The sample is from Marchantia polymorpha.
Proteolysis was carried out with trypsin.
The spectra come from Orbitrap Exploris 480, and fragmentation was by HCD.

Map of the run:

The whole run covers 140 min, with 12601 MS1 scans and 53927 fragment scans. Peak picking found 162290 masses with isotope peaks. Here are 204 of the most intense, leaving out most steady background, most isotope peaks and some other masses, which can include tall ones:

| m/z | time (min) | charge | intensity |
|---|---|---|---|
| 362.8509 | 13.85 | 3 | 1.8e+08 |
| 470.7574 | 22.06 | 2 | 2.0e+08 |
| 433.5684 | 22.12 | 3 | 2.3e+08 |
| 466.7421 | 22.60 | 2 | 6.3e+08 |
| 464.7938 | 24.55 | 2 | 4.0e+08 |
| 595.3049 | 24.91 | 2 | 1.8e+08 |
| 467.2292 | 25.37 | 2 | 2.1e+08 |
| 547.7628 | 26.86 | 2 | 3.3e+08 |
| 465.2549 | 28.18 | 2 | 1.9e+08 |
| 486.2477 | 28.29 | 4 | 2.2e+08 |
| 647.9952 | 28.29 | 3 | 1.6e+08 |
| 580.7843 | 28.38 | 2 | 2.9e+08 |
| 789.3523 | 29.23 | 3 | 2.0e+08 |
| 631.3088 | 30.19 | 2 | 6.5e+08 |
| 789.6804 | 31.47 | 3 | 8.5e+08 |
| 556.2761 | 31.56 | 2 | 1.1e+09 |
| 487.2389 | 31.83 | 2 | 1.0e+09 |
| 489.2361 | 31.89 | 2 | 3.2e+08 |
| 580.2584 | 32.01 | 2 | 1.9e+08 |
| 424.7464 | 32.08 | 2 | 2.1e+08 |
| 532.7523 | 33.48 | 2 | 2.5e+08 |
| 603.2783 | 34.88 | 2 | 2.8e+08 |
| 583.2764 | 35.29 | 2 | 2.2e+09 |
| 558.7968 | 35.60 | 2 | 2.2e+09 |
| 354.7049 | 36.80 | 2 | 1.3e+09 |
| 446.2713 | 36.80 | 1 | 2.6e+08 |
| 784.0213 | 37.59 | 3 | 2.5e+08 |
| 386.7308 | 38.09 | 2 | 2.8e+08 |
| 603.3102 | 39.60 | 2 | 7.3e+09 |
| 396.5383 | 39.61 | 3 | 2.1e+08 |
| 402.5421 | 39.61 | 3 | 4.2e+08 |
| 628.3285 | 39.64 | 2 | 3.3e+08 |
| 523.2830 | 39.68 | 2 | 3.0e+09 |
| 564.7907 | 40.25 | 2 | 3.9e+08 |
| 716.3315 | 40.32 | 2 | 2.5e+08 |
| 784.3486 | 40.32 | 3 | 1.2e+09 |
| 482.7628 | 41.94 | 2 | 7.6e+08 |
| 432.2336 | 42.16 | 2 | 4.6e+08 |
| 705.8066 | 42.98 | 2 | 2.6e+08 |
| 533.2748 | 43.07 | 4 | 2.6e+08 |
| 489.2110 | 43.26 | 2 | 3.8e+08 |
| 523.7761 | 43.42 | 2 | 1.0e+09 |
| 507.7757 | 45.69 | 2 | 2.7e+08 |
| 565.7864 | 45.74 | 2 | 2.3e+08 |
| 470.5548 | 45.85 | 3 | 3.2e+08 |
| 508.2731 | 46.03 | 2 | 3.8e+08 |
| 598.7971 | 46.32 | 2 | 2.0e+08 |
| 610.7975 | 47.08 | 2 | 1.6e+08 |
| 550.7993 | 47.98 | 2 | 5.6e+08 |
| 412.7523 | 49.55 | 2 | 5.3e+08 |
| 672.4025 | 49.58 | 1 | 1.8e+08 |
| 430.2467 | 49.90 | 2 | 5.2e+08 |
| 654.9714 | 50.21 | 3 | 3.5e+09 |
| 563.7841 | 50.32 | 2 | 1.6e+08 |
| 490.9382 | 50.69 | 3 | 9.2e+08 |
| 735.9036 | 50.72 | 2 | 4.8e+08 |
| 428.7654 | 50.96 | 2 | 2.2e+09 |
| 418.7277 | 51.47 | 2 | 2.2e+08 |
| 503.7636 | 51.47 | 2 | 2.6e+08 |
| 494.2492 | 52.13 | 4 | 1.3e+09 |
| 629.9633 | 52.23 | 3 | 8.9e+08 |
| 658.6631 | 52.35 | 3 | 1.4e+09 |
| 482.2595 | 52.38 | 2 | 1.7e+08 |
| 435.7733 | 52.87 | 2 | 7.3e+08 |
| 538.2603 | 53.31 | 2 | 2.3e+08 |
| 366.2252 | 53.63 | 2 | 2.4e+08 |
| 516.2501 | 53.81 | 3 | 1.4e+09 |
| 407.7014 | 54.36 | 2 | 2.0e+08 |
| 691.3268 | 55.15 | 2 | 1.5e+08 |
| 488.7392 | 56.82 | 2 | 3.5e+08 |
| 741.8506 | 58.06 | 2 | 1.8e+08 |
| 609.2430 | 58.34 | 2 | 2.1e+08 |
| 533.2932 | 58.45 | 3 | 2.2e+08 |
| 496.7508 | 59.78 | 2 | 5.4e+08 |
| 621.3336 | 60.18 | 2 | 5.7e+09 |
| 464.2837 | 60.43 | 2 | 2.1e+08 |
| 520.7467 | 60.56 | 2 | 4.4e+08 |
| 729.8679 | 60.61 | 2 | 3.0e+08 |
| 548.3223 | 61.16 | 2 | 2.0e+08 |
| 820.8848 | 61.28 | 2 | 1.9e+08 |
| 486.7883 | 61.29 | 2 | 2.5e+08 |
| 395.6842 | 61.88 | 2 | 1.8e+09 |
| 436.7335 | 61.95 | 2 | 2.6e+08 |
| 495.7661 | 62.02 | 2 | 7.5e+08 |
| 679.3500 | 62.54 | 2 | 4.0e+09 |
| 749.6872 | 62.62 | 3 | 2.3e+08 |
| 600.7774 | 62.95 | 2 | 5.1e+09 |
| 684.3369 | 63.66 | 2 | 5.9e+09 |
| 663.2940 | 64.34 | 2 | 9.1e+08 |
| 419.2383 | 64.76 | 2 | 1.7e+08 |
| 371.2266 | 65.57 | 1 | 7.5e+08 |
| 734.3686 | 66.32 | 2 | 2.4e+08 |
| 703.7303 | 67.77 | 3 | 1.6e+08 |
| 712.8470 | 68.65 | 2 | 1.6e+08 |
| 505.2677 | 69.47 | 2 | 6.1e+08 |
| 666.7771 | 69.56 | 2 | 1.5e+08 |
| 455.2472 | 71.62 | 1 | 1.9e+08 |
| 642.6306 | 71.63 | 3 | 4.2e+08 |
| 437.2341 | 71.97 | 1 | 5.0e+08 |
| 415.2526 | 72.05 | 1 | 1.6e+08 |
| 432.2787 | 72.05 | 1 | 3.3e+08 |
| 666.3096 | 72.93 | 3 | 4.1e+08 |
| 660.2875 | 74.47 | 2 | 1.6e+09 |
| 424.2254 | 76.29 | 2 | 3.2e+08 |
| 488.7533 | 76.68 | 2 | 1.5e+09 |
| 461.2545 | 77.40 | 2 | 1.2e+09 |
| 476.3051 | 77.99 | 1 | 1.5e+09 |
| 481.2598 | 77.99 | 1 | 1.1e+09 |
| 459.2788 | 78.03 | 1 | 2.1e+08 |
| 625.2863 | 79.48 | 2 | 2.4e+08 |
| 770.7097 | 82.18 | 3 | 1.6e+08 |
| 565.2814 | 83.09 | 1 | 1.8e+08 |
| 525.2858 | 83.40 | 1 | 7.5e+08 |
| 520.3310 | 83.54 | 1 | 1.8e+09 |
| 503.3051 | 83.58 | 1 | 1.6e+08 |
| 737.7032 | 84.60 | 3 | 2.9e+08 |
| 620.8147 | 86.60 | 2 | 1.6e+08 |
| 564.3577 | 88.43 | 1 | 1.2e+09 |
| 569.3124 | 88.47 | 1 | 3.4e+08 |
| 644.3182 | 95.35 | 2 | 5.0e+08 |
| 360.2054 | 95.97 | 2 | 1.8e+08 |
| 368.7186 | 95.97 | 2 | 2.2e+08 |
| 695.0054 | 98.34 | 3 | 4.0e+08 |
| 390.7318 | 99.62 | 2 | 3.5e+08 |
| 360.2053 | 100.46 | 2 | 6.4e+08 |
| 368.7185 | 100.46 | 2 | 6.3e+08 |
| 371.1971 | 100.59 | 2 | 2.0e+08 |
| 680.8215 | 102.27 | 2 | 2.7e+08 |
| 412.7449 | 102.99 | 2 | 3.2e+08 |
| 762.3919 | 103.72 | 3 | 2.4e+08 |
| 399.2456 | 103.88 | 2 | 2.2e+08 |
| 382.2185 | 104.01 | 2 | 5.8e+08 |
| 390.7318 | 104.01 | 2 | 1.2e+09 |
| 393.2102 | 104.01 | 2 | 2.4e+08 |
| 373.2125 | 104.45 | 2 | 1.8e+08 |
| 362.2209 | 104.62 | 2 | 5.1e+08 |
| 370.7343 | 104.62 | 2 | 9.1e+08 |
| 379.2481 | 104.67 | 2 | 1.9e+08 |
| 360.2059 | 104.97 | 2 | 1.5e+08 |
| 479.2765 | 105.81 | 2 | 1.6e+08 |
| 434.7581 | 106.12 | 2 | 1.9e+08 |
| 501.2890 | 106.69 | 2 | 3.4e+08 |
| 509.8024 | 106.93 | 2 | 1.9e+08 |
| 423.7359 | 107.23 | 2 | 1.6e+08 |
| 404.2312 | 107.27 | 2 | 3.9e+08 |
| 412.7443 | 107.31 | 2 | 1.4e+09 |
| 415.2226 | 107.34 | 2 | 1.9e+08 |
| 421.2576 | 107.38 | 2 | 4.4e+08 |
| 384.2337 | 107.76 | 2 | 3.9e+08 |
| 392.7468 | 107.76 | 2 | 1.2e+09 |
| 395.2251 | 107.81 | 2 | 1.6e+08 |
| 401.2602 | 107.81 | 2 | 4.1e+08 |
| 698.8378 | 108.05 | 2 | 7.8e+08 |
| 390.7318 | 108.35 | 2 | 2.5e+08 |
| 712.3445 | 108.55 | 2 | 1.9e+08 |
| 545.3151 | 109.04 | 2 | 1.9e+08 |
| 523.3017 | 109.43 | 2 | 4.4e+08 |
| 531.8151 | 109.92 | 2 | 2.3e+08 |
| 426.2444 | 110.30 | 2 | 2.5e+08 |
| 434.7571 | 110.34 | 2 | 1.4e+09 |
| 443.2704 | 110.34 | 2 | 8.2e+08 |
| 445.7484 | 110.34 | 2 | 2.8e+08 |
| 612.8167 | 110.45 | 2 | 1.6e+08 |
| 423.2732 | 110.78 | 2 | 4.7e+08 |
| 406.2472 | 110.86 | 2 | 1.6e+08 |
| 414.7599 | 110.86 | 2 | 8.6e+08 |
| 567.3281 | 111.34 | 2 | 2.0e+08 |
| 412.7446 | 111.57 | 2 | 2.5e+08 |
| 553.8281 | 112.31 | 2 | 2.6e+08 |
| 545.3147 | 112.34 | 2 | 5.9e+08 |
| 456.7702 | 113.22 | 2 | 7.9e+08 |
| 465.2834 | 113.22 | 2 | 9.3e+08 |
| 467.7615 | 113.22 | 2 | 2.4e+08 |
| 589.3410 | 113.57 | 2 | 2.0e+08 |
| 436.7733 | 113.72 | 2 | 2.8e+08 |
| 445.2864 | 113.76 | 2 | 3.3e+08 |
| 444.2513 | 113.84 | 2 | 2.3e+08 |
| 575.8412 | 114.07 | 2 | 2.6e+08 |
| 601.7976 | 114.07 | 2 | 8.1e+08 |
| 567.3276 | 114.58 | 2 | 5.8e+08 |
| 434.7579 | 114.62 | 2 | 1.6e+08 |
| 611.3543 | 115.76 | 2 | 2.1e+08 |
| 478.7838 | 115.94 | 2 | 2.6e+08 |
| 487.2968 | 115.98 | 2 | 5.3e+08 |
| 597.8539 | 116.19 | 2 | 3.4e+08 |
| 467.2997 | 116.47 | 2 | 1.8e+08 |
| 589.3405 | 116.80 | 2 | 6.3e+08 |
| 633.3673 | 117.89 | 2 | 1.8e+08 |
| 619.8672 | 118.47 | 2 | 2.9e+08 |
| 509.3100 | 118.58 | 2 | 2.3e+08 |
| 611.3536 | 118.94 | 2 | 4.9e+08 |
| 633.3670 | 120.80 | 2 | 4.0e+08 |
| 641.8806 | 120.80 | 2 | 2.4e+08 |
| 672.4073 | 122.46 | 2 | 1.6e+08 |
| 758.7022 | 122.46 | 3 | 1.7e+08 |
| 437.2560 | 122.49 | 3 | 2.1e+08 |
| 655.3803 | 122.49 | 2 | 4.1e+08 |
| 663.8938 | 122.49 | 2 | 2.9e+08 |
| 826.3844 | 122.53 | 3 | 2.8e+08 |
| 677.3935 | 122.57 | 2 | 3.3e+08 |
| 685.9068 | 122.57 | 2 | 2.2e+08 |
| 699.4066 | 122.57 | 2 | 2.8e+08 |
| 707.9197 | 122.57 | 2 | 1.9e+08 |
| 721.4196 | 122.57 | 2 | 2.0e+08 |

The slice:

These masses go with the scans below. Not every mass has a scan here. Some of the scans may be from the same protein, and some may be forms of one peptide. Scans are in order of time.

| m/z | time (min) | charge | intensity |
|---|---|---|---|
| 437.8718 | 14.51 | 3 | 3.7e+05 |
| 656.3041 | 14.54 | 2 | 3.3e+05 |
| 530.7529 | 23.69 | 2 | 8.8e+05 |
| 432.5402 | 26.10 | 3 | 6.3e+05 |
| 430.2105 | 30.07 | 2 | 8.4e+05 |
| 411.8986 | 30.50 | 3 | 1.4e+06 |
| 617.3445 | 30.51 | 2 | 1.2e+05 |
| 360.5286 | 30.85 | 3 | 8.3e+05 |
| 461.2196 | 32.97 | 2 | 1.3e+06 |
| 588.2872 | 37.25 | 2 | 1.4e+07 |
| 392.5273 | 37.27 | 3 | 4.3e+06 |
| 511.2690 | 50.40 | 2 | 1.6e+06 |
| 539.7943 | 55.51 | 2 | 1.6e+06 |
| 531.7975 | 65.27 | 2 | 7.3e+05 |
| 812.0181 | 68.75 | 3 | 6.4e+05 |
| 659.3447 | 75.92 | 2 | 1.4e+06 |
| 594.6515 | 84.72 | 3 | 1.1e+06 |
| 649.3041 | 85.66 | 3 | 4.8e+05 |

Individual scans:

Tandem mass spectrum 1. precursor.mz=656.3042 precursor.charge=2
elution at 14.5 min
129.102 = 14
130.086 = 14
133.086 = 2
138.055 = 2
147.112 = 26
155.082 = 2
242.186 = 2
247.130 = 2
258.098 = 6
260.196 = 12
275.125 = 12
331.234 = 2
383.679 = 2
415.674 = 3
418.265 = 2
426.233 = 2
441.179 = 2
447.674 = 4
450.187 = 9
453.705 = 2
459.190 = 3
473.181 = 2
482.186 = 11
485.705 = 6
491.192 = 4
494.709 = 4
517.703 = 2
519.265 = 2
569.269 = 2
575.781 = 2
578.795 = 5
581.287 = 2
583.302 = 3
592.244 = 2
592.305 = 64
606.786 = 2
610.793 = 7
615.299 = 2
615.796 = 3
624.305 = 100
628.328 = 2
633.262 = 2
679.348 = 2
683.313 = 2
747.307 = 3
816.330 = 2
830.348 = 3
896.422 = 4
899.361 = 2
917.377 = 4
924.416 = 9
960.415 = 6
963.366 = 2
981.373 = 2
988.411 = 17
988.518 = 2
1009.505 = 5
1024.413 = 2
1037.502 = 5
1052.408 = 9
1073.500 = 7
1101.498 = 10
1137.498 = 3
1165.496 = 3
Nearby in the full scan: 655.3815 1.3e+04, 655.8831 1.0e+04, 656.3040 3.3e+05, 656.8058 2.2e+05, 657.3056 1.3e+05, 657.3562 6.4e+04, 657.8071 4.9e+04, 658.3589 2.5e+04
Fragment ions: [(147.112, "y1+ +K"), (260.196, "y2+ +I"), (331.234, "y3+ +A"), (418.265, "y4+ +S"), (679.348, "y7+ +GGM(+15.99)"), (633.262, "b5+"), (747.307, "b7+ +GG"), (447.674, "b8++ +M(+15.99)"), (981.373, "b9+ +S"), (491.192, "b9++"), (1052.408, "b10+ +A"), (1165.496, "b11+ +I"), (129.102, "y1-H2O+"), (130.086, "y1-NH3+"), (242.186, "y2-H2O+"), (155.082, "b2-CH4SO+"), (569.269, "b5-CH4SO+"), (683.313, "b7-CH4SO+"), (830.348, "b8-CH4SO+"), (917.377, "b9-CH4SO+"), (963.366, "b9-H2O+"), (482.186, "b9-H2O++"), (988.411, "b10-CH4SO+"), (517.703, "b10-H2O++"), (1101.498, "b11-CH4SO+"), (1024.413, "a10+"), (1137.498, "a11+"), (624.305, "parent-CH4SO++")]
Assignment: AM(+15.99)REEGGM(+15.99)SAIK
ID confidence: high, 99%

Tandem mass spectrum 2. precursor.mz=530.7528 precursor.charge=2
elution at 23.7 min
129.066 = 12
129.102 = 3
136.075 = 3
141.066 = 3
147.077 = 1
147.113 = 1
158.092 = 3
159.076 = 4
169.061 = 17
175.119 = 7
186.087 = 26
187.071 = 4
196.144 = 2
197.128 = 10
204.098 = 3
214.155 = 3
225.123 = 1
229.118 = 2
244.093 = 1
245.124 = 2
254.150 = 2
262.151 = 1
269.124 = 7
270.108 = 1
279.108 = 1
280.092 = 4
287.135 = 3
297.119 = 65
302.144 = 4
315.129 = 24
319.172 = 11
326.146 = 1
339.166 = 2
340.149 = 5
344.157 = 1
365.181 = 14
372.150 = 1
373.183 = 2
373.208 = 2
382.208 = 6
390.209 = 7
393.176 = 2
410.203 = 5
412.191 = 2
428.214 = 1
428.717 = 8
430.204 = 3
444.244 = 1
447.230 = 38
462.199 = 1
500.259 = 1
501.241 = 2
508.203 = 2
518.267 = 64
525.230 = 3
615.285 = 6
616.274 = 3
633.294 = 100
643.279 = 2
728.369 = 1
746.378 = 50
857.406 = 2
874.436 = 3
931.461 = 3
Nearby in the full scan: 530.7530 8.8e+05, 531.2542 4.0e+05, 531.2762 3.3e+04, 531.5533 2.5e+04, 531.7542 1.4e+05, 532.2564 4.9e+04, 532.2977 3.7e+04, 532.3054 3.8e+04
Fragment ions: [(175.119, "y1+ +R"), (262.151, "y2+ +S"), (319.172, "y3+ +G"), (390.209, "y4+ +A"), (447.230, "y5+ +G"), (518.267, "y6+ +A"), (633.294, "y7+ +D"), (746.378, "y8+ +I"), (874.436, "y9+ +Q"), (931.461, "y10+ +G"), (187.071, "b2+ +EG"), (315.129, "b3+ +Q"), (428.214, "b4+ +I"), (158.092, "y1-NH3+"), (245.124, "y2-NH3+"), (302.144, "y3-NH3+"), (373.183, "y4-NH3+"), (430.204, "y5-NH3+"), (500.259, "y6-H2O+"), (501.241, "y6-NH3+"), (615.285, "y7-H2O+"), (728.369, "y8-H2O+"), (365.181, "y8-NH3++"), (857.406, "y9-NH3+"), (428.717, "y9-H2O++"), (169.061, "b2-H2O+"), (297.119, "b3-H2O+"), (410.203, "b4-H2O+"), (525.230, "b5-H2O+"), (159.076, "a2+"), (287.135, "a3+"), (129.066, "internal AG"), (186.087, "internal GQ"), (229.118, "internal ID"), (244.093, "internal DAG")]
Assignment: EGQIDAGAGSR
ID confidence: high, 99%

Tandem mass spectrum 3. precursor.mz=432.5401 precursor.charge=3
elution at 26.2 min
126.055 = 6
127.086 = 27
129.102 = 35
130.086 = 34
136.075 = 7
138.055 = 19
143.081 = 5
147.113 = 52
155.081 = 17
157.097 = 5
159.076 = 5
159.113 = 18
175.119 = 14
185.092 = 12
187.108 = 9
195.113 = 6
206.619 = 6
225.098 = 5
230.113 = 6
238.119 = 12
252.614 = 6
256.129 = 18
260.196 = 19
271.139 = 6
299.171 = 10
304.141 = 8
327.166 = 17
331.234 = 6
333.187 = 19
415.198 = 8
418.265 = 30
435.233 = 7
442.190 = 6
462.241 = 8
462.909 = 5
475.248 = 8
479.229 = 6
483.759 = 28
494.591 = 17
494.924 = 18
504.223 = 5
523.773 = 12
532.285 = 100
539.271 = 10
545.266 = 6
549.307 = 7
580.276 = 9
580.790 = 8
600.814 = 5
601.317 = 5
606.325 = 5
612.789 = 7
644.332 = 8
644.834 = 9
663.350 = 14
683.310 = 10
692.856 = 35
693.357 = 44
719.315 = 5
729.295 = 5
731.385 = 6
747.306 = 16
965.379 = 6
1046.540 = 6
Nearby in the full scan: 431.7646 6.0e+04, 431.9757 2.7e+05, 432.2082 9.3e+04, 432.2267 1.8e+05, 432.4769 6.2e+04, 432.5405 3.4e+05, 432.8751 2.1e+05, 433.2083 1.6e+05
Against scan 1, this peptide measures about 16.00 Da lighter. Recurring here: that scan's b7+, y1+, y2+, y3+ and y4+. Moved by the same mass: scan 1's b9+ to 965.379, y7+ to 663.350.
Fragment ions: [(147.113, "y1+ +K"), (260.196, "y2+ +I"), (331.234, "y3+ +A"), (418.265, "y4+ +S"), (549.307, "y5+ +M"), (606.325, "y6+ +G"), (663.350, "y7+ +G"), (539.271, "y10++ +REE"), (612.789, "y11++ +M(+15.99)"), (504.223, "b4+"), (252.614, "b4++"), (747.306, "b7+ +EGG"), (965.379, "b9+ +MS"), (129.102, "y1-H2O+"), (130.086, "y1-NH3+"), (532.285, "y5-NH3+"), (580.790, "y11-CH4SO++"), (155.081, "b2-CH4SO+"), (683.310, "b7-CH4SO+"), (729.295, "b7-H2O+"), (719.315, "a7+")]
Assignment: AM(+15.99)REEGGMSAIK
ID confidence: high, 99%

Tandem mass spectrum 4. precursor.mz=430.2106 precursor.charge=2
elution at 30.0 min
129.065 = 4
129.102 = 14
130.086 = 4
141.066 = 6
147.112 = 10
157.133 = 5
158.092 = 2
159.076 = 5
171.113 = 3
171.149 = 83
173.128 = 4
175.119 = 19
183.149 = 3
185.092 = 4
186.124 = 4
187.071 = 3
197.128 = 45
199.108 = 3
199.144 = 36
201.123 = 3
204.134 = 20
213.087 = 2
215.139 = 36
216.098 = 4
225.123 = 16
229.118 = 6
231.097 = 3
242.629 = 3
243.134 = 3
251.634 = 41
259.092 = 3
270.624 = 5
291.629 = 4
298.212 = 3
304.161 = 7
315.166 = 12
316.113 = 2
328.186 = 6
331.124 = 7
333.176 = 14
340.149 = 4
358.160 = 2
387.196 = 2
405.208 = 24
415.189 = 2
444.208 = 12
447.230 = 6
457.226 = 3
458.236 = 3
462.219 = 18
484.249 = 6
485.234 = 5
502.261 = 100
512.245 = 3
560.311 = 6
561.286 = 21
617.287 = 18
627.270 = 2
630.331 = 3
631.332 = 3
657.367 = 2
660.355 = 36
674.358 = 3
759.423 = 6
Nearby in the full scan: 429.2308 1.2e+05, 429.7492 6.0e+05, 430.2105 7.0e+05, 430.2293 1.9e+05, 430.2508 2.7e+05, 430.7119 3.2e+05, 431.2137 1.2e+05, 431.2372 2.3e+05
Fragment ions: [(175.119, "y1+ +R"), (304.161, "y2+ +E"), (405.208, "y3+ +T"), (502.261, "y4+ +P"), (251.634, "y4++"), (617.287, "y5+ +D"), (243.134, "b2+ +EL"), (358.160, "b3+ +D"), (158.092, "y1-NH3+"), (387.196, "y3-H2O+"), (484.249, "y4-H2O+"), (485.234, "y4-NH3+"), (242.629, "y4-H2O++"), (225.123, "b2-H2O+"), (340.149, "b3-H2O+"), (215.139, "a2+")]
Assignment: ELDPTER
ID confidence: high, 99%
Apparently also in the isolation window: VVVVEEGK, 2+, precursor 429.75. Ions: y1+ 147.112, b2+ 199.144, y2+ 204.134, b3+ 298.212, y3+ 333.176, y4+ 462.219, y5+ 561.286, y6+ 660.355, y7+ 759.423

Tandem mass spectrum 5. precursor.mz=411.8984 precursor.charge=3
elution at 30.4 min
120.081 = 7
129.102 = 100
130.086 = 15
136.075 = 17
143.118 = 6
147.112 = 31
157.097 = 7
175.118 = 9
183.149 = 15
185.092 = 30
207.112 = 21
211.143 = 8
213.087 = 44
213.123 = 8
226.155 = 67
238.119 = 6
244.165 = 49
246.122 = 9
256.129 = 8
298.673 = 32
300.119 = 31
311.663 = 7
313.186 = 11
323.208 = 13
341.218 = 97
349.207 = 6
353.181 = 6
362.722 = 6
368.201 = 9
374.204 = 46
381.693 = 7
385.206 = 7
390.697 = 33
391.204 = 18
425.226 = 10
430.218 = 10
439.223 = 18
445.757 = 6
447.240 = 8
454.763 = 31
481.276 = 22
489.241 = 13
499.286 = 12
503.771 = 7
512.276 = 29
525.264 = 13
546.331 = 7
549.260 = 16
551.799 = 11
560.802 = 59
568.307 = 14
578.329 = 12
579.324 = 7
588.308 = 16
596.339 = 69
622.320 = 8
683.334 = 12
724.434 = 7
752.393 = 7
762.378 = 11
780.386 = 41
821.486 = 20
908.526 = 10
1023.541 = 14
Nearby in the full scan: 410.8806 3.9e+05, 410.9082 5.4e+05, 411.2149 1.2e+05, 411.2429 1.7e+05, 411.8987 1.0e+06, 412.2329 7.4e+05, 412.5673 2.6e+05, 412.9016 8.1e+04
Fragment ions: [(147.112, "y1+ +K"), (244.165, "y2+ +P"), (341.218, "y3+ +P"), (499.286, "y5+ +SA"), (596.339, "y6+ +P"), (298.673, "y6++"), (724.434, "y7+ +K"), (362.722, "y7++"), (821.486, "y8+ +P"), (908.526, "y9+ +S"), (454.763, "y9++"), (1023.541, "y10+ +D"), (512.276, "y10++"), (560.802, "y11++ +P"), (374.204, "y11+++"), (211.143, "b2+ +LP"), (368.201, "b7++"), (447.240, "b9++ +SA"), (129.102, "y1-H2O+"), (130.086, "y1-NH3+"), (226.155, "y2-H2O+"), (323.208, "y3-H2O+"), (481.276, "y5-H2O+"), (578.329, "y6-H2O+"), (445.757, "y9-H2O++"), (551.799, "y11-H2O++"), (183.149, "a2+"), (157.097, "internal SP-CO"), (185.092, "internal SP"), (213.087, "internal PD"), (238.119, "internal PSA-H2O"), (256.129, "internal PSA"), (300.119, "internal PDS"), (313.186, "internal SPK"), (353.181, "internal PSAP"), (525.264, "internal PDSPK"), (622.320, "internal PDSPKP")]
Assignment: LPDSPKPSAPPK
ID confidence: high, 99%

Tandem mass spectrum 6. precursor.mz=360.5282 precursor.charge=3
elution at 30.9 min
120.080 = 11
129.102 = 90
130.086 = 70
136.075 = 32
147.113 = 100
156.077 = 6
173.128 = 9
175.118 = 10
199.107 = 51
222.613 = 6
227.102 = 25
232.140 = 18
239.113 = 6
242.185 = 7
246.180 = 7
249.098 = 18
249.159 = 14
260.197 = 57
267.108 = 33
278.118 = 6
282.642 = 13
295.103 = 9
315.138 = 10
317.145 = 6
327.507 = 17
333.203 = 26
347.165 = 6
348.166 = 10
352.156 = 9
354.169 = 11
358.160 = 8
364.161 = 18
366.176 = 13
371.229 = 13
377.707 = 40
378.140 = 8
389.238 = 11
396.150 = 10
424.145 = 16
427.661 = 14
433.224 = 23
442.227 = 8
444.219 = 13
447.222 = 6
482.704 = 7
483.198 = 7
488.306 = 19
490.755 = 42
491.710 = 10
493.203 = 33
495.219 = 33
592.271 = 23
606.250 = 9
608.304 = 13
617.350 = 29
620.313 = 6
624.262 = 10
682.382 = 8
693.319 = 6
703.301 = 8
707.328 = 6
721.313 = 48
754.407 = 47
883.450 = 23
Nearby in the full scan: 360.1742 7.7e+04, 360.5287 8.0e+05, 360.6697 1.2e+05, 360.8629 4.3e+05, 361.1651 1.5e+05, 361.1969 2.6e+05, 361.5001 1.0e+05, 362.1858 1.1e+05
Fragment ions: [(147.113, "y1+ +K"), (260.197, "y2+ +L"), (389.238, "y3+ +E"), (488.306, "y4+ +V"), (617.350, "y5+ +E"), (754.407, "y6+ +H"), (377.707, "y6++"), (883.450, "y7+ +E"), (442.227, "y7++"), (490.755, "y8++ +P"), (327.507, "y8+++"), (592.271, "b5+"), (129.102, "y1-H2O+"), (130.086, "y1-NH3+"), (242.185, "y2-H2O+"), (371.229, "y3-H2O+"), (433.224, "y7-H2O++"), (348.166, "internal HEV-H2O"), (358.160, "internal EVE"), (364.161, "internal PEH"), (366.176, "internal HEV"), (378.140, "internal EHE-H2O"), (396.150, "internal EHE"), (493.203, "internal PEHE"), (495.219, "internal EHEV"), (721.313, "internal PEHEVE")]
Assignment: VPEHEVELK
ID confidence: high, 99%

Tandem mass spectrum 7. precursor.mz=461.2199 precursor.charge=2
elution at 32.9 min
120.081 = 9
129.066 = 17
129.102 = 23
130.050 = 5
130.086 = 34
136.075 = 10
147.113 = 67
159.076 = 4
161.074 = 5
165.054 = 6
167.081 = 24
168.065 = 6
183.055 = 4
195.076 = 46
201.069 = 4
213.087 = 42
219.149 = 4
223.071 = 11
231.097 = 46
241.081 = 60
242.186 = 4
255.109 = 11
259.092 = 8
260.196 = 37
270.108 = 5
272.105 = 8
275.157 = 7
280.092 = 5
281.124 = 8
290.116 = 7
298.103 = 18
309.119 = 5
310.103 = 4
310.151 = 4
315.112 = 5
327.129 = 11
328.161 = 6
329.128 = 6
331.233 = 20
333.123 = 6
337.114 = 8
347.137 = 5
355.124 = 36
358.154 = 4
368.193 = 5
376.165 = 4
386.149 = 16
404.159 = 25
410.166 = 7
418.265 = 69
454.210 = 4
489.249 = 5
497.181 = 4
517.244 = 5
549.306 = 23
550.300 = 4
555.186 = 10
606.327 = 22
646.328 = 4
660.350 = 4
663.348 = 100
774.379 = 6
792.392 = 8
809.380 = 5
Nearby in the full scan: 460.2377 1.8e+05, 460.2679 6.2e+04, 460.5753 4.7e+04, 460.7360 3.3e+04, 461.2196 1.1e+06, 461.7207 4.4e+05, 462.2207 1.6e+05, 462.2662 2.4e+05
Against scan 3, the neutral mass is about 374.17 Da lighter. Recurring here: scan 3's y1+, y2+, y3+, y4+, y5+, y6+ and y7+.
Fragment ions: [(147.113, "y1+ +K"), (260.196, "y2+ +I"), (331.233, "y3+ +A"), (418.265, "y4+ +S"), (549.306, "y5+ +M"), (275.157, "y5++"), (606.327, "y6+ +G"), (663.348, "y7+ +G"), (792.392, "y8+ +E"), (259.092, "b2+ +EE"), (129.102, "y1-H2O+"), (130.086, "y1-NH3+"), (242.186, "y2-H2O+"), (646.328, "y7-NH3+"), (774.379, "y8-H2O+"), (241.081, "b2-H2O+"), (298.103, "b3-H2O+"), (355.124, "b4-H2O+"), (231.097, "a2+"), (159.076, "internal SA"), (272.105, "internal MSA-H2O"), (290.116, "internal MSA"), (333.123, "internal GGMS"), (347.137, "internal GMSA")]
Assignment: EEGGMSAIK
ID confidence: high, 99%

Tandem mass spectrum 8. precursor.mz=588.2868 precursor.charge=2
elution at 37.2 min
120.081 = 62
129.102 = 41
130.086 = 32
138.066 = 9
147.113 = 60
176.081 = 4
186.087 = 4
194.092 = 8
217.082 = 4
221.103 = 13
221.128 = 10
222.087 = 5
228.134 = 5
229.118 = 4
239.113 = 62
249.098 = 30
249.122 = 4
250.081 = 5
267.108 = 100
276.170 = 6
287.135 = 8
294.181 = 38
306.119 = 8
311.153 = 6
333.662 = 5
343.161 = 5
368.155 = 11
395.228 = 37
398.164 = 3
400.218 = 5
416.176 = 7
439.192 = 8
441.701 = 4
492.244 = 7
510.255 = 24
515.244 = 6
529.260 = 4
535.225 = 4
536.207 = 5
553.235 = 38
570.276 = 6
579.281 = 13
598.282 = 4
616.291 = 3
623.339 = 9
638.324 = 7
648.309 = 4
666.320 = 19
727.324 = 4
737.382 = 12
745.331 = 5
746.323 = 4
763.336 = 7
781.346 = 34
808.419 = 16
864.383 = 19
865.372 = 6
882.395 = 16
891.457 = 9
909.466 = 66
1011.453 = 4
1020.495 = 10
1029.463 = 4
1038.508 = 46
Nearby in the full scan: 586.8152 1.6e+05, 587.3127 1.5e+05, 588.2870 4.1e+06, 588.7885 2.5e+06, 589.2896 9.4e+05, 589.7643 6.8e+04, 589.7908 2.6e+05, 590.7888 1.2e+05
Fragment ions: [(147.113, "y1+ +K"), (294.181, "y2+ +F"), (395.228, "y3+ +T"), (510.255, "y4+ +D"), (623.339, "y5+ +I"), (737.382, "y6+ +N"), (808.419, "y7+ +A"), (909.466, "y8+ +T"), (1038.508, "y9+ +E"), (267.108, "b2+ +HE"), (368.155, "b3+ +T"), (439.192, "b4+ +A"), (553.235, "b5+ +N"), (666.320, "b6+ +I"), (333.662, "b6++"), (781.346, "b7+ +D"), (882.395, "b8+ +T"), (441.701, "b8++"), (1029.463, "b9+ +F"), (129.102, "y1-H2O+"), (130.086, "y1-NH3+"), (276.170, "y2-H2O+"), (492.244, "y4-H2O+"), (891.457, "y8-H2O+"), (1020.495, "y9-H2O+"), (249.098, "b2-H2O+"), (535.225, "b5-H2O+"), (536.207, "b5-NH3+"), (648.309, "b6-H2O+"), (763.336, "b7-H2O+"), (864.383, "b8-H2O+"), (865.372, "b8-NH3+"), (1011.453, "b9-H2O+"), (239.113, "a2+"), (638.324, "a6+"), (579.281, "parent-H2O++"), (186.087, "internal AN"), (217.082, "internal DT"), (221.128, "internal TF-CO"), (228.134, "internal NI"), (229.118, "internal ID"), (249.122, "internal TF"), (287.135, "internal TAN"), (343.161, "internal NID"), (400.218, "internal TANI"), (416.176, "internal ETAN"), (120.081, "immonium F")]
Assignment: HETANIDTFK
ID confidence: high, 99%

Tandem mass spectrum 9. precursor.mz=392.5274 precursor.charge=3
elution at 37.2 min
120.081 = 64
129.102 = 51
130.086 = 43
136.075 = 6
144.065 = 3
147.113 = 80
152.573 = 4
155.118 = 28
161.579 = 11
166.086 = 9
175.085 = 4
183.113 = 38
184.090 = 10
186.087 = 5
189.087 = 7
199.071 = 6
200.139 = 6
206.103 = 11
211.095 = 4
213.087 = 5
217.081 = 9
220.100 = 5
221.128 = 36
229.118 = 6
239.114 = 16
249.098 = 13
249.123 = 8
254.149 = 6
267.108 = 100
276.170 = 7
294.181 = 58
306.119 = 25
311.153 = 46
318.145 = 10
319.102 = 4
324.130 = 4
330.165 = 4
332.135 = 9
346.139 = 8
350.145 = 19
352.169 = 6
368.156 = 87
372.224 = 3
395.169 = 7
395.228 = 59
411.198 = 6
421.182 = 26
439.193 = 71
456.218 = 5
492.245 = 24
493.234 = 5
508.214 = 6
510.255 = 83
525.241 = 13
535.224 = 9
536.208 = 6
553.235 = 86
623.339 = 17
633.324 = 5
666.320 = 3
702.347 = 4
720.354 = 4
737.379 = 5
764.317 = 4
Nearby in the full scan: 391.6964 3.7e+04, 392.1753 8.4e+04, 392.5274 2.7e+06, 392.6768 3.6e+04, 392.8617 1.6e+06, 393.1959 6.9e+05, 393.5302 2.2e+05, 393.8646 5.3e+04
The same neutral mass as scan 8, in a different charge state and at about the same time. Recurring here: that scan's b5+, b6+, y1+, y2+, y3+, y4+, y5+ and y6+.
Fragment ions: [(147.113, "y1+ +K"), (294.181, "y2+ +F"), (395.228, "y3+ +T"), (510.255, "y4+ +D"), (623.339, "y5+ +I"), (737.379, "y6+ +N"), (267.108, "b2+ +HE"), (368.156, "b3+ +T"), (439.193, "b4+ +A"), (220.100, "b4++"), (553.235, "b5+ +N"), (666.320, "b6+ +I"), (129.102, "y1-H2O+"), (130.086, "y1-NH3+"), (276.170, "y2-H2O+"), (492.245, "y4-H2O+"), (720.354, "y6-NH3+"), (249.098, "b2-H2O+"), (350.145, "b3-H2O+"), (421.182, "b4-H2O+"), (211.095, "b4-H2O++"), (535.224, "b5-H2O+"), (536.208, "b5-NH3+"), (764.317, "b7-NH3+"), (239.114, "a2+"), (411.198, "a4+"), (525.241, "a5+"), (186.087, "internal AN"), (189.087, "internal DT-CO"), (199.071, "internal DT-H2O"), (217.081, "internal DT"), (221.128, "internal TF-CO"), (229.118, "internal ID"), (249.123, "internal TF"), (330.165, "internal IDT"), (120.081, "immonium F")]
Assignment: HETANIDTFK
ID confidence: high, 99%

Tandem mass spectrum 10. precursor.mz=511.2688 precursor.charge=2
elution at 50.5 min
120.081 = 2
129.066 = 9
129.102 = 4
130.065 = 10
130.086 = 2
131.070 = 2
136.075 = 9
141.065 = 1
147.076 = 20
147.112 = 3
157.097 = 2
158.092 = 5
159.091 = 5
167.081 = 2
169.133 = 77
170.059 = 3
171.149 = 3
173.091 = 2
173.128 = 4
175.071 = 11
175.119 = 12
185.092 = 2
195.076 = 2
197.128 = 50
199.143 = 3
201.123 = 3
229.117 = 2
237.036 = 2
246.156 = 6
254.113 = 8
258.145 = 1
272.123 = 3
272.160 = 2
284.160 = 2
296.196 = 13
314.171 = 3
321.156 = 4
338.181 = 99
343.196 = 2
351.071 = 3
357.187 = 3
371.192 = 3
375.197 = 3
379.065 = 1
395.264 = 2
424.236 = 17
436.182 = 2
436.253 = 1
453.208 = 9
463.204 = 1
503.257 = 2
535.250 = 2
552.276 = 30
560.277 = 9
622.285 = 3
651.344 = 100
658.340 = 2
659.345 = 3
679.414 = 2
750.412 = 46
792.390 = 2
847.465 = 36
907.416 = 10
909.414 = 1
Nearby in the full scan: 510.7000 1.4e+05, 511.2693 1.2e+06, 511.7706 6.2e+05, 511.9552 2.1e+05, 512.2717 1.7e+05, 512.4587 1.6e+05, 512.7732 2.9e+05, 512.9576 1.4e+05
Fragment ions: [(175.119, "y1+ +R"), (338.181, "y2+ +Y"), (453.208, "y3+ +D"), (552.276, "y4+ +V"), (651.344, "y5+ +V"), (750.412, "y6+ +V"), (847.465, "y7+ +P"), (424.236, "y7++"), (175.071, "b2+ +SS"), (272.123, "b3+ +P"), (371.192, "b4+ +V"), (158.092, "y1-NH3+"), (321.156, "y2-NH3+"), (436.182, "y3-NH3+"), (535.250, "y4-NH3+"), (254.113, "b3-H2O+"), (147.076, "a2+"), (343.196, "a4+"), (157.097, "internal SP-CO"), (167.081, "internal SP-H2O"), (169.133, "internal PV-CO"), (171.149, "internal VV-CO"), (185.092, "internal SP"), (197.128, "internal PV"), (199.143, "internal VV"), (284.160, "internal SPV"), (296.196, "internal PVV"), (314.171, "internal VVD"), (395.264, "internal PVVV"), (136.075, "immonium Y")]
Assignment: SSPVVVDYR
ID confidence: high, 99%

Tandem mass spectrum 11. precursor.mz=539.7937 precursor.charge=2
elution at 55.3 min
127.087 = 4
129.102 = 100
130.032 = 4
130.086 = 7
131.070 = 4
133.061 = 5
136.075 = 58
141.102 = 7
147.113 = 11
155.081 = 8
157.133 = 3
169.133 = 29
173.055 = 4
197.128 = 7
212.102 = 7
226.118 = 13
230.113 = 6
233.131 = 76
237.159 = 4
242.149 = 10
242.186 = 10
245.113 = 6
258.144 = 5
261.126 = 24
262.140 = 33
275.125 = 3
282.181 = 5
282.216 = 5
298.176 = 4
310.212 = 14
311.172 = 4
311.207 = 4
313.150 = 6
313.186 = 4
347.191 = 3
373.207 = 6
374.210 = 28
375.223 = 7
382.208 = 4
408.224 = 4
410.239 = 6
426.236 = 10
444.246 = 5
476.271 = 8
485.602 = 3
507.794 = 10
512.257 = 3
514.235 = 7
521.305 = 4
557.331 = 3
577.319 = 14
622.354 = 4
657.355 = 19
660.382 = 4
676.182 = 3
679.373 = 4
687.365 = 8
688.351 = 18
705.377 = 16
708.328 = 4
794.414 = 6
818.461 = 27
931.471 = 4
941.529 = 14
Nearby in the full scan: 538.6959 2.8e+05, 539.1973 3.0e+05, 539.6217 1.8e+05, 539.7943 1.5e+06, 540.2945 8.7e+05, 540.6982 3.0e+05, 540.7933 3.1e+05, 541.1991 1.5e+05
Fragment ions: [(262.140, "y2+ +KD"), (375.223, "y3+ +L"), (476.271, "y4+ +T"), (577.319, "y5+ +T"), (705.377, "y6+ +Q"), (818.461, "y7+ +I"), (261.126, "b2+ +M(+15.99)L"), (374.210, "b3+ +I"), (245.113, "y2-NH3+"), (687.365, "y6-H2O+"), (688.351, "y6-NH3+"), (197.128, "b2-CH4SO+"), (310.212, "b3-CH4SO+"), (233.131, "a2+"), (507.794, "parent-CH4SO++"), (444.246, "internal IQTT")]
Assignment: M(+15.99)LIQTTLKD
ID confidence: high, 99%

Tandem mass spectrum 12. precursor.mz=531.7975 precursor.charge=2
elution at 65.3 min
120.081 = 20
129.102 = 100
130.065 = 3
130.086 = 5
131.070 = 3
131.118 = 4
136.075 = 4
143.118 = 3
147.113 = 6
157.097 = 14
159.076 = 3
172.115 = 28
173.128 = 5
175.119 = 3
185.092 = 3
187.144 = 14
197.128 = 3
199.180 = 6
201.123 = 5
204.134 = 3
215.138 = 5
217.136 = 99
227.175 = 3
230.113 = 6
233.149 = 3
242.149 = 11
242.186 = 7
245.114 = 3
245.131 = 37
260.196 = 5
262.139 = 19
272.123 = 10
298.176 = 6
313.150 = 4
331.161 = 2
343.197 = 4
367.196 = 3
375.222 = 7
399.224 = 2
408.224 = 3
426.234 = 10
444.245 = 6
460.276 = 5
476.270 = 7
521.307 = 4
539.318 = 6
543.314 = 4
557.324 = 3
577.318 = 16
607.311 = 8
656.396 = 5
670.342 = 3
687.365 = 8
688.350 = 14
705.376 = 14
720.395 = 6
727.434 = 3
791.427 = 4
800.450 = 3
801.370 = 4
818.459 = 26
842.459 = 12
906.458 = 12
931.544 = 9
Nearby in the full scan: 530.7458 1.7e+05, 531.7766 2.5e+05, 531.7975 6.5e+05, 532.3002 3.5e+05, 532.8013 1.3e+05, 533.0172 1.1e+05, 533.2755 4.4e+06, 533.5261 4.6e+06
Compared with scan 11, the neutral mass is about 15.99 Da lighter. Recurring here: that scan's y2+, y3+, y4+, y5+, y6+ and y7+. Shifted by that mass: scan 11's b2+ to 245.131.
Fragment ions: [(262.139, "y2+ +KD"), (375.222, "y3+ +L"), (476.270, "y4+ +T"), (577.318, "y5+ +T"), (705.376, "y6+ +Q"), (818.459, "y7+ +I"), (931.544, "y8+ +L"), (245.131, "b2+ +ML"), (245.114, "y2-NH3+"), (687.365, "y6-H2O+"), (688.350, "y6-NH3+"), (800.450, "y7-H2O+"), (217.136, "a2+"), (313.150, "internal QTT-H2O"), (331.161, "internal QTT"), (343.197, "internal IQT"), (444.245, "internal IQTT")]
Assignment: MLIQTTLKD
ID confidence: high, 99%

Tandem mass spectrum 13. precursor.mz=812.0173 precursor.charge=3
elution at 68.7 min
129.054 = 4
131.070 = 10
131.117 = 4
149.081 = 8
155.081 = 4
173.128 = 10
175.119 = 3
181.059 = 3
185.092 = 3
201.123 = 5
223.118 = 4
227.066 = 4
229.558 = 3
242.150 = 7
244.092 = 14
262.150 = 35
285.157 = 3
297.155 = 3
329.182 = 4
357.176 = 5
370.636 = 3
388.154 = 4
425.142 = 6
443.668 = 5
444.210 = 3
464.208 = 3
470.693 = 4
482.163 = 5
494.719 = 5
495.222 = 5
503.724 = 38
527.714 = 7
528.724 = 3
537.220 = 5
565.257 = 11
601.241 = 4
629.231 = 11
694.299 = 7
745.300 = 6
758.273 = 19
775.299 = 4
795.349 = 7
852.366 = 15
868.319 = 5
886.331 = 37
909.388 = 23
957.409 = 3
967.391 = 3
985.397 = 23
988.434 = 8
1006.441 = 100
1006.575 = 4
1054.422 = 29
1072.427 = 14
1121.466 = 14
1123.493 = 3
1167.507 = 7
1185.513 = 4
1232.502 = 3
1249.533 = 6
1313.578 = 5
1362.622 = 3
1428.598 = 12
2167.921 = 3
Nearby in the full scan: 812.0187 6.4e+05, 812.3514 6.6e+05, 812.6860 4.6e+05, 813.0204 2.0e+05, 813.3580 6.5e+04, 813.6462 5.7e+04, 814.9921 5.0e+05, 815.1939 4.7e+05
Fragment ions: [(175.119, "y1+ +R"), (262.150, "y2+ +S"), (464.208, "y4+ +SD"), (565.257, "y5+ +T"), (694.299, "y6+ +E"), (795.349, "y7+ +T"), (852.366, "y8+ +G"), (909.388, "y9+ +G"), (1006.441, "y10+ +P"), (503.724, "y10++"), (1121.466, "y11+ +D"), (1249.533, "y12+ +Q"), (1362.622, "y13+ +L"), (425.142, "b4+"), (482.163, "b5+ +G"), (629.231, "b6+ +F"), (758.273, "b7+ +E"), (886.331, "b8+ +Q"), (443.668, "b8++"), (985.397, "b9+ +V"), (1072.427, "b10+ +S"), (1185.513, "b11+ +L"), (1313.578, "b12+ +Q"), (1428.598, "b13+ +D"), (988.434, "y10-H2O+"), (494.719, "y10-H2O++"), (1232.502, "y12-NH3+"), (370.636, "b7-H2O++"), (868.319, "b8-H2O+"), (967.391, "b9-H2O+"), (1054.422, "b10-H2O+"), (527.714, "b10-H2O++"), (1167.507, "b11-H2O+"), (957.409, "a9+"), (155.081, "internal PG"), (173.128, "internal SL-CO"), (201.123, "internal SL"), (242.150, "internal LQ"), (244.092, "internal QD"), (329.182, "internal SLQ"), (357.176, "internal EQV"), (444.210, "internal EQVS"), (495.222, "y10-H2O++ isotope")]
Assignment: DGDHGFEQVSLQDPGGTETSDSR
ID confidence: high, 99%

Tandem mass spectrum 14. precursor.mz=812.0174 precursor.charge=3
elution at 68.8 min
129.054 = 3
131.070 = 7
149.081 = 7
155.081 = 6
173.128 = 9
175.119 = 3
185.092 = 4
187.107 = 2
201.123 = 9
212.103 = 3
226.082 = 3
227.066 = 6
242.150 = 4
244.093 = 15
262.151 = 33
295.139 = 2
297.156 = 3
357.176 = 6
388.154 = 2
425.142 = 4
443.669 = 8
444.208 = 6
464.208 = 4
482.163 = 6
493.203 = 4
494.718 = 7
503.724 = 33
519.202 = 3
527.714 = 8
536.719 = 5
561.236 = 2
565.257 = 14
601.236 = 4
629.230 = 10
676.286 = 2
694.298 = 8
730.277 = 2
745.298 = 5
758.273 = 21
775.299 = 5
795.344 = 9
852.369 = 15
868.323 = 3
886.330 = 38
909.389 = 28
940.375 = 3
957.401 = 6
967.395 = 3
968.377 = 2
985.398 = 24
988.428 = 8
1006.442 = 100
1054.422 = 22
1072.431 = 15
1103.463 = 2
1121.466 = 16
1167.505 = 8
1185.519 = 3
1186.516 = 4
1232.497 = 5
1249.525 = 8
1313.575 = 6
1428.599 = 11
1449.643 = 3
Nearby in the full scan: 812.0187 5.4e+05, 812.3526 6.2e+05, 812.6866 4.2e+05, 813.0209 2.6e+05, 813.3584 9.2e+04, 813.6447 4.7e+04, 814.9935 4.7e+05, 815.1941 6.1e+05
The same precursor as scan 13 and at about the same time. The peaks in common include scan 13's y6+, y7+, y8+, y9+, y10+, y10++, y11+ and y12+.
Fragment ions: [(175.119, "y1+ +R"), (262.151, "y2+ +S"), (464.208, "y4+ +SD"), (565.257, "y5+ +T"), (694.298, "y6+ +E"), (795.344, "y7+ +T"), (852.369, "y8+ +G"), (909.389, "y9+ +G"), (1006.442, "y10+ +P"), (503.724, "y10++"), (1121.466, "y11+ +D"), (561.236, "y11++"), (1249.525, "y12+ +Q"), (1449.643, "y14+ +SL"), (425.142, "b4+"), (482.163, "b5+ +G"), (629.230, "b6+ +F"), (758.273, "b7+ +E"), (886.330, "b8+ +Q"), (443.669, "b8++"), (985.398, "b9+ +V"), (493.203, "b9++"), (1072.431, "b10+ +S"), (536.719, "b10++"), (1185.519, "b11+ +L"), (1313.575, "b12+ +Q"), (1428.599, "b13+ +D"), (676.286, "y6-H2O+"), (988.428, "y10-H2O+"), (494.718, "y10-H2O++"), (1103.463, "y11-H2O+"), (1232.497, "y12-NH3+"), (868.323, "b8-H2O+"), (967.395, "b9-H2O+"), (968.377, "b9-NH3+"), (1054.422, "b10-H2O+"), (527.714, "b10-H2O++"), (1167.505, "b11-H2O+"), (601.236, "a6+"), (730.277, "a7+"), (957.401, "a9+"), (155.081, "internal PG"), (173.128, "internal SL-CO"), (187.107, "internal VS"), (201.123, "internal SL"), (212.103, "internal PGG"), (242.150, "internal LQ"), (244.093, "internal QD"), (357.176, "internal EQV"), (444.208, "internal EQVS"), (1186.516, "b11+ isotope")]
Assignment: DGDHGFEQVSLQDPGGTETSDSR
ID confidence: high, 99%

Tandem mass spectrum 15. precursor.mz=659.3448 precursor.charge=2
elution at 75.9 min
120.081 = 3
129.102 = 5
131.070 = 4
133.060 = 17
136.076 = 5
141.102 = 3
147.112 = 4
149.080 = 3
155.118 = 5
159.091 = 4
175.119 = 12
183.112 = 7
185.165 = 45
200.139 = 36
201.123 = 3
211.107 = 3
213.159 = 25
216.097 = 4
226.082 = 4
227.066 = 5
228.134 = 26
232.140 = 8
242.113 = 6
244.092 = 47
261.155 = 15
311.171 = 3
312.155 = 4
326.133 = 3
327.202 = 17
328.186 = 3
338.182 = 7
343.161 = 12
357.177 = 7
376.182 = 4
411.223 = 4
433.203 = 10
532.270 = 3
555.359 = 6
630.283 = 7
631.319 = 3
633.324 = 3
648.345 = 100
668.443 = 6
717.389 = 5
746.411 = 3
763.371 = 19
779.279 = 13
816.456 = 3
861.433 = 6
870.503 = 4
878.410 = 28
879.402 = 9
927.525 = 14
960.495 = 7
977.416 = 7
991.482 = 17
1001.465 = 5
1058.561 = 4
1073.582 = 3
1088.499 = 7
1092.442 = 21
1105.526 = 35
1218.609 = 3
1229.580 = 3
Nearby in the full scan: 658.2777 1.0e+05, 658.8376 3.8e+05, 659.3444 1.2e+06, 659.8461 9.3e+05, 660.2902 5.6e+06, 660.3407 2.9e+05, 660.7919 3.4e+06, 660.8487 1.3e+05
Fragment ions: [(175.119, "y1+ +R"), (338.182, "y2+ +Y"), (648.345, "y5+ +PNV"), (763.371, "y6+ +D"), (991.482, "y8+ +LD"), (1105.526, "y9+ +N"), (1218.609, "y10+ +L"), (213.159, "b2+ +VL"), (327.202, "b3+ +N"), (631.319, "y5-NH3+"), (1088.499, "y9-NH3+"), (185.165, "a2+"), (200.139, "internal LN-CO"), (228.134, "internal LN"), (311.171, "internal PNV"), (343.161, "internal NLD"), (136.076, "immonium Y")]
Assignment: VLNLDDPNVYR
ID confidence: high, 99%

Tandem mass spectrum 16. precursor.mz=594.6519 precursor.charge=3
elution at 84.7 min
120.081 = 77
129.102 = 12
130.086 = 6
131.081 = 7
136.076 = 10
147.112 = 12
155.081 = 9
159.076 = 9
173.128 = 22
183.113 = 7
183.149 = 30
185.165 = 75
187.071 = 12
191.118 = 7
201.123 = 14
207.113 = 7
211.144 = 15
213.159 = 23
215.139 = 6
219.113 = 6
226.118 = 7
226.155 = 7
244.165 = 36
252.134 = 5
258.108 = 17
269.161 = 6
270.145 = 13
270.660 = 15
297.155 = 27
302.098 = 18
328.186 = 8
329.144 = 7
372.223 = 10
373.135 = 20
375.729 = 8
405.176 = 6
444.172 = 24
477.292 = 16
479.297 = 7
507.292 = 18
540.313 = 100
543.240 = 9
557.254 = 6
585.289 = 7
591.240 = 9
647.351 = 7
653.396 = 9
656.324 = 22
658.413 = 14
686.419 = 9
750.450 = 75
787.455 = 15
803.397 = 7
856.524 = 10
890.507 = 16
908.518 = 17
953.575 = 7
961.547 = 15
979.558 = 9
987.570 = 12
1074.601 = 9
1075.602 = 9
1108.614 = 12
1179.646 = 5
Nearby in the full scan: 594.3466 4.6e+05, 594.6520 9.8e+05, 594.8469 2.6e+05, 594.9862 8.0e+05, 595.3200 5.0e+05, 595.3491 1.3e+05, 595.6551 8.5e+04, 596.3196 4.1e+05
Fragment ions: [(147.112, "y1+ +K"), (244.165, "y2+ +P"), (372.223, "y4+ +GA"), (540.313, "y6+ +PA"), (270.660, "y6++"), (653.396, "y7+ +L"), (750.450, "y8+ +P"), (375.729, "y8++"), (908.518, "y10+ +GT"), (979.558, "y11+ +A"), (213.159, "b2+ +IV"), (328.186, "b3+ +D"), (585.289, "b6+ +ADA"), (656.324, "b7+ +A"), (803.397, "b8+ +F"), (129.102, "y1-H2O+"), (130.086, "y1-NH3+"), (226.155, "y2-H2O+"), (890.507, "y10-H2O+"), (961.547, "y11-H2O+"), (1108.614, "y12-H2O+"), (1179.646, "y13-H2O+"), (185.165, "a2+"), (131.081, "internal GT-CO"), (159.076, "internal GT"), (183.149, "internal PL-CO"), (187.071, "internal DA"), (191.118, "internal AF-CO"), (211.144, "internal PL"), (219.113, "internal AF"), (226.118, "internal PAG"), (258.108, "internal ADA"), (297.155, "internal PAGA"), (302.098, "internal DAD"), (329.144, "internal ADAA"), (373.135, "internal DADA"), (405.176, "internal DAAF"), (507.292, "internal PLPAGA"), (120.081, "immonium F")]
Assignment: IVDADAAFAGTPLPAGAPK
ID confidence: high, 99%
Apparently also in the isolation window: LSSLEGIEVLK, 2+, precursor 594.35. Ions: b2+ 201.123, y6+ 658.413, y7+ 787.455, y9+ 987.570, y10+ 1074.601

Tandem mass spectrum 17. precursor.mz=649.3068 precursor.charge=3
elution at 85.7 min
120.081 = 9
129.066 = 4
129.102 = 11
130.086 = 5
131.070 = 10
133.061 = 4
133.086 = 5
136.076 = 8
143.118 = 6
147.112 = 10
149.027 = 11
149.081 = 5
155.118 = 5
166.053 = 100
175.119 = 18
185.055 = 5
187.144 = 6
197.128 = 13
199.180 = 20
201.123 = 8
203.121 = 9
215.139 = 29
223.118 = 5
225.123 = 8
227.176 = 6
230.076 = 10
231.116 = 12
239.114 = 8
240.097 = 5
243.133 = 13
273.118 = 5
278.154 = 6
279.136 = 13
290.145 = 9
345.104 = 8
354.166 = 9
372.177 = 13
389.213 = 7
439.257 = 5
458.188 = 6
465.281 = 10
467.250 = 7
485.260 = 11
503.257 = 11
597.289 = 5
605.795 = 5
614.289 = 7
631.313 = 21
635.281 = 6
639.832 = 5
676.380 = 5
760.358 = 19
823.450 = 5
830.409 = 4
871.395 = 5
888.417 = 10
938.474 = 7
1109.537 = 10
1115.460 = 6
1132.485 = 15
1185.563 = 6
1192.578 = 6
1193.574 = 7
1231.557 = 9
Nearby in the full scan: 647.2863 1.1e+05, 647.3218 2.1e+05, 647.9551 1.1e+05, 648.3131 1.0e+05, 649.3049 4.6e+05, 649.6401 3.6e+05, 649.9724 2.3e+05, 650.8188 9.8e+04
Fragment ions: [(175.119, "y1+ +R"), (290.145, "y2+ +D"), (389.213, "y3+ +V"), (503.257, "y4+ +N"), (631.313, "y5+ +Q"), (760.358, "y6+ +E"), (888.417, "y7+ +Q"), (1132.485, "y9+ +DE"), (1231.557, "y10+ +V"), (243.133, "b2+ +EI"), (372.177, "b3+ +E"), (485.260, "b4+ +I"), (273.118, "y2-NH3+"), (614.289, "y5-NH3+"), (871.395, "y7-NH3+"), (1115.460, "y9-NH3+"), (225.123, "b2-H2O+"), (354.166, "b3-H2O+"), (467.250, "b4-H2O+"), (215.139, "a2+")]
Assignment: EIEIVMVDEQEQNVDR
ID confidence: high, 99%

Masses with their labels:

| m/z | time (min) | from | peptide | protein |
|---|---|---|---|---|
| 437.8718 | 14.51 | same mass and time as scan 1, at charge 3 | AM(+15.99)REEGGM(+15.99)SAIK | Glutamine synthetase (A0AAF6ATS9) |
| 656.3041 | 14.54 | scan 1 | AM(+15.99)REEGGM(+15.99)SAIK | Glutamine synthetase (A0AAF6ATS9) |
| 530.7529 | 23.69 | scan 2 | EGQIDAGAGSR | DUF4704 domain-containing protein (A0AAF6BSM7) |
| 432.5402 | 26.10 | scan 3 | AM(+15.99)REEGGMSAIK | Glutamine synthetase (A0AAF6ATS9) |
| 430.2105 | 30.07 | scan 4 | ELDPTER | DUF4704 domain-containing protein (A0AAF6BSM7) |
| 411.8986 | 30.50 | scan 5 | LPDSPKPSAPPK | DUF4704 domain-containing protein (A0AAF6BSM7) |
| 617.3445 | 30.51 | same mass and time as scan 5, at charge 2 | LPDSPKPSAPPK | DUF4704 domain-containing protein (A0AAF6BSM7) |
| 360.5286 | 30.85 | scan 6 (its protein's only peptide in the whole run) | VPEHEVELK | Ubiquinol oxidase (A0AAF6BYE9) (rests on one peptide) |
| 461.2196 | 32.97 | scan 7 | EEGGMSAIK | Glutamine synthetase (A0AAF6ATS9) |
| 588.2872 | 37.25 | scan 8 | HETANIDTFK | Glutamine synthetase (A0AAF6ATS9) |
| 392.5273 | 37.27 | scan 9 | HETANIDTFK | Glutamine synthetase (A0AAF6ATS9) |
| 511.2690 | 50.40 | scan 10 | SSPVVVDYR | DUF4704 domain-containing protein (A0AAF6BSM7) |
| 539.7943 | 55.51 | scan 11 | M(+15.99)LIQTTLKD | Glutamine synthetase (A0AAF6ATS9) |
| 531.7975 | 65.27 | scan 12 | MLIQTTLKD | Glutamine synthetase (A0AAF6ATS9) |
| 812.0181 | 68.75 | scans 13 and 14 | DGDHGFEQVSLQDPGGTETSDSR | DUF4704 domain-containing protein (A0AAF6BSM7) |
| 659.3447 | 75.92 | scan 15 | VLNLDDPNVYR | DUF4704 domain-containing protein (A0AAF6BSM7) |
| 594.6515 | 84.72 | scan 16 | IVDADAAFAGTPLPAGAPK | DUF4704 domain-containing protein (A0AAF6BSM7) |
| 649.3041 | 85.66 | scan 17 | EIEIVMVDEQEQNVDR | DUF4704 domain-containing protein (A0AAF6BSM7) |

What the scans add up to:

- Scans 1, 3, 7, 8, 9, 11 and 12: 4 peptides of Glutamine synthetase (Mp_1g24330, A0AAF6ATS9). These scans cover residues 332-343, 372-381 and 422-430 of its 430 residues.
- Scans 2, 4, 5, 10, 13, 14, 15, 16 and 17: 8 peptides of DUF4704 domain-containing protein (Mp_6g16270, A0AAF6BSM7). These scans cover residues 36-46, 199-221, 229-237, 255-270, 2037-2043, 2054-2065, 2261-2279 and 2553-2563 of its 3271 residues.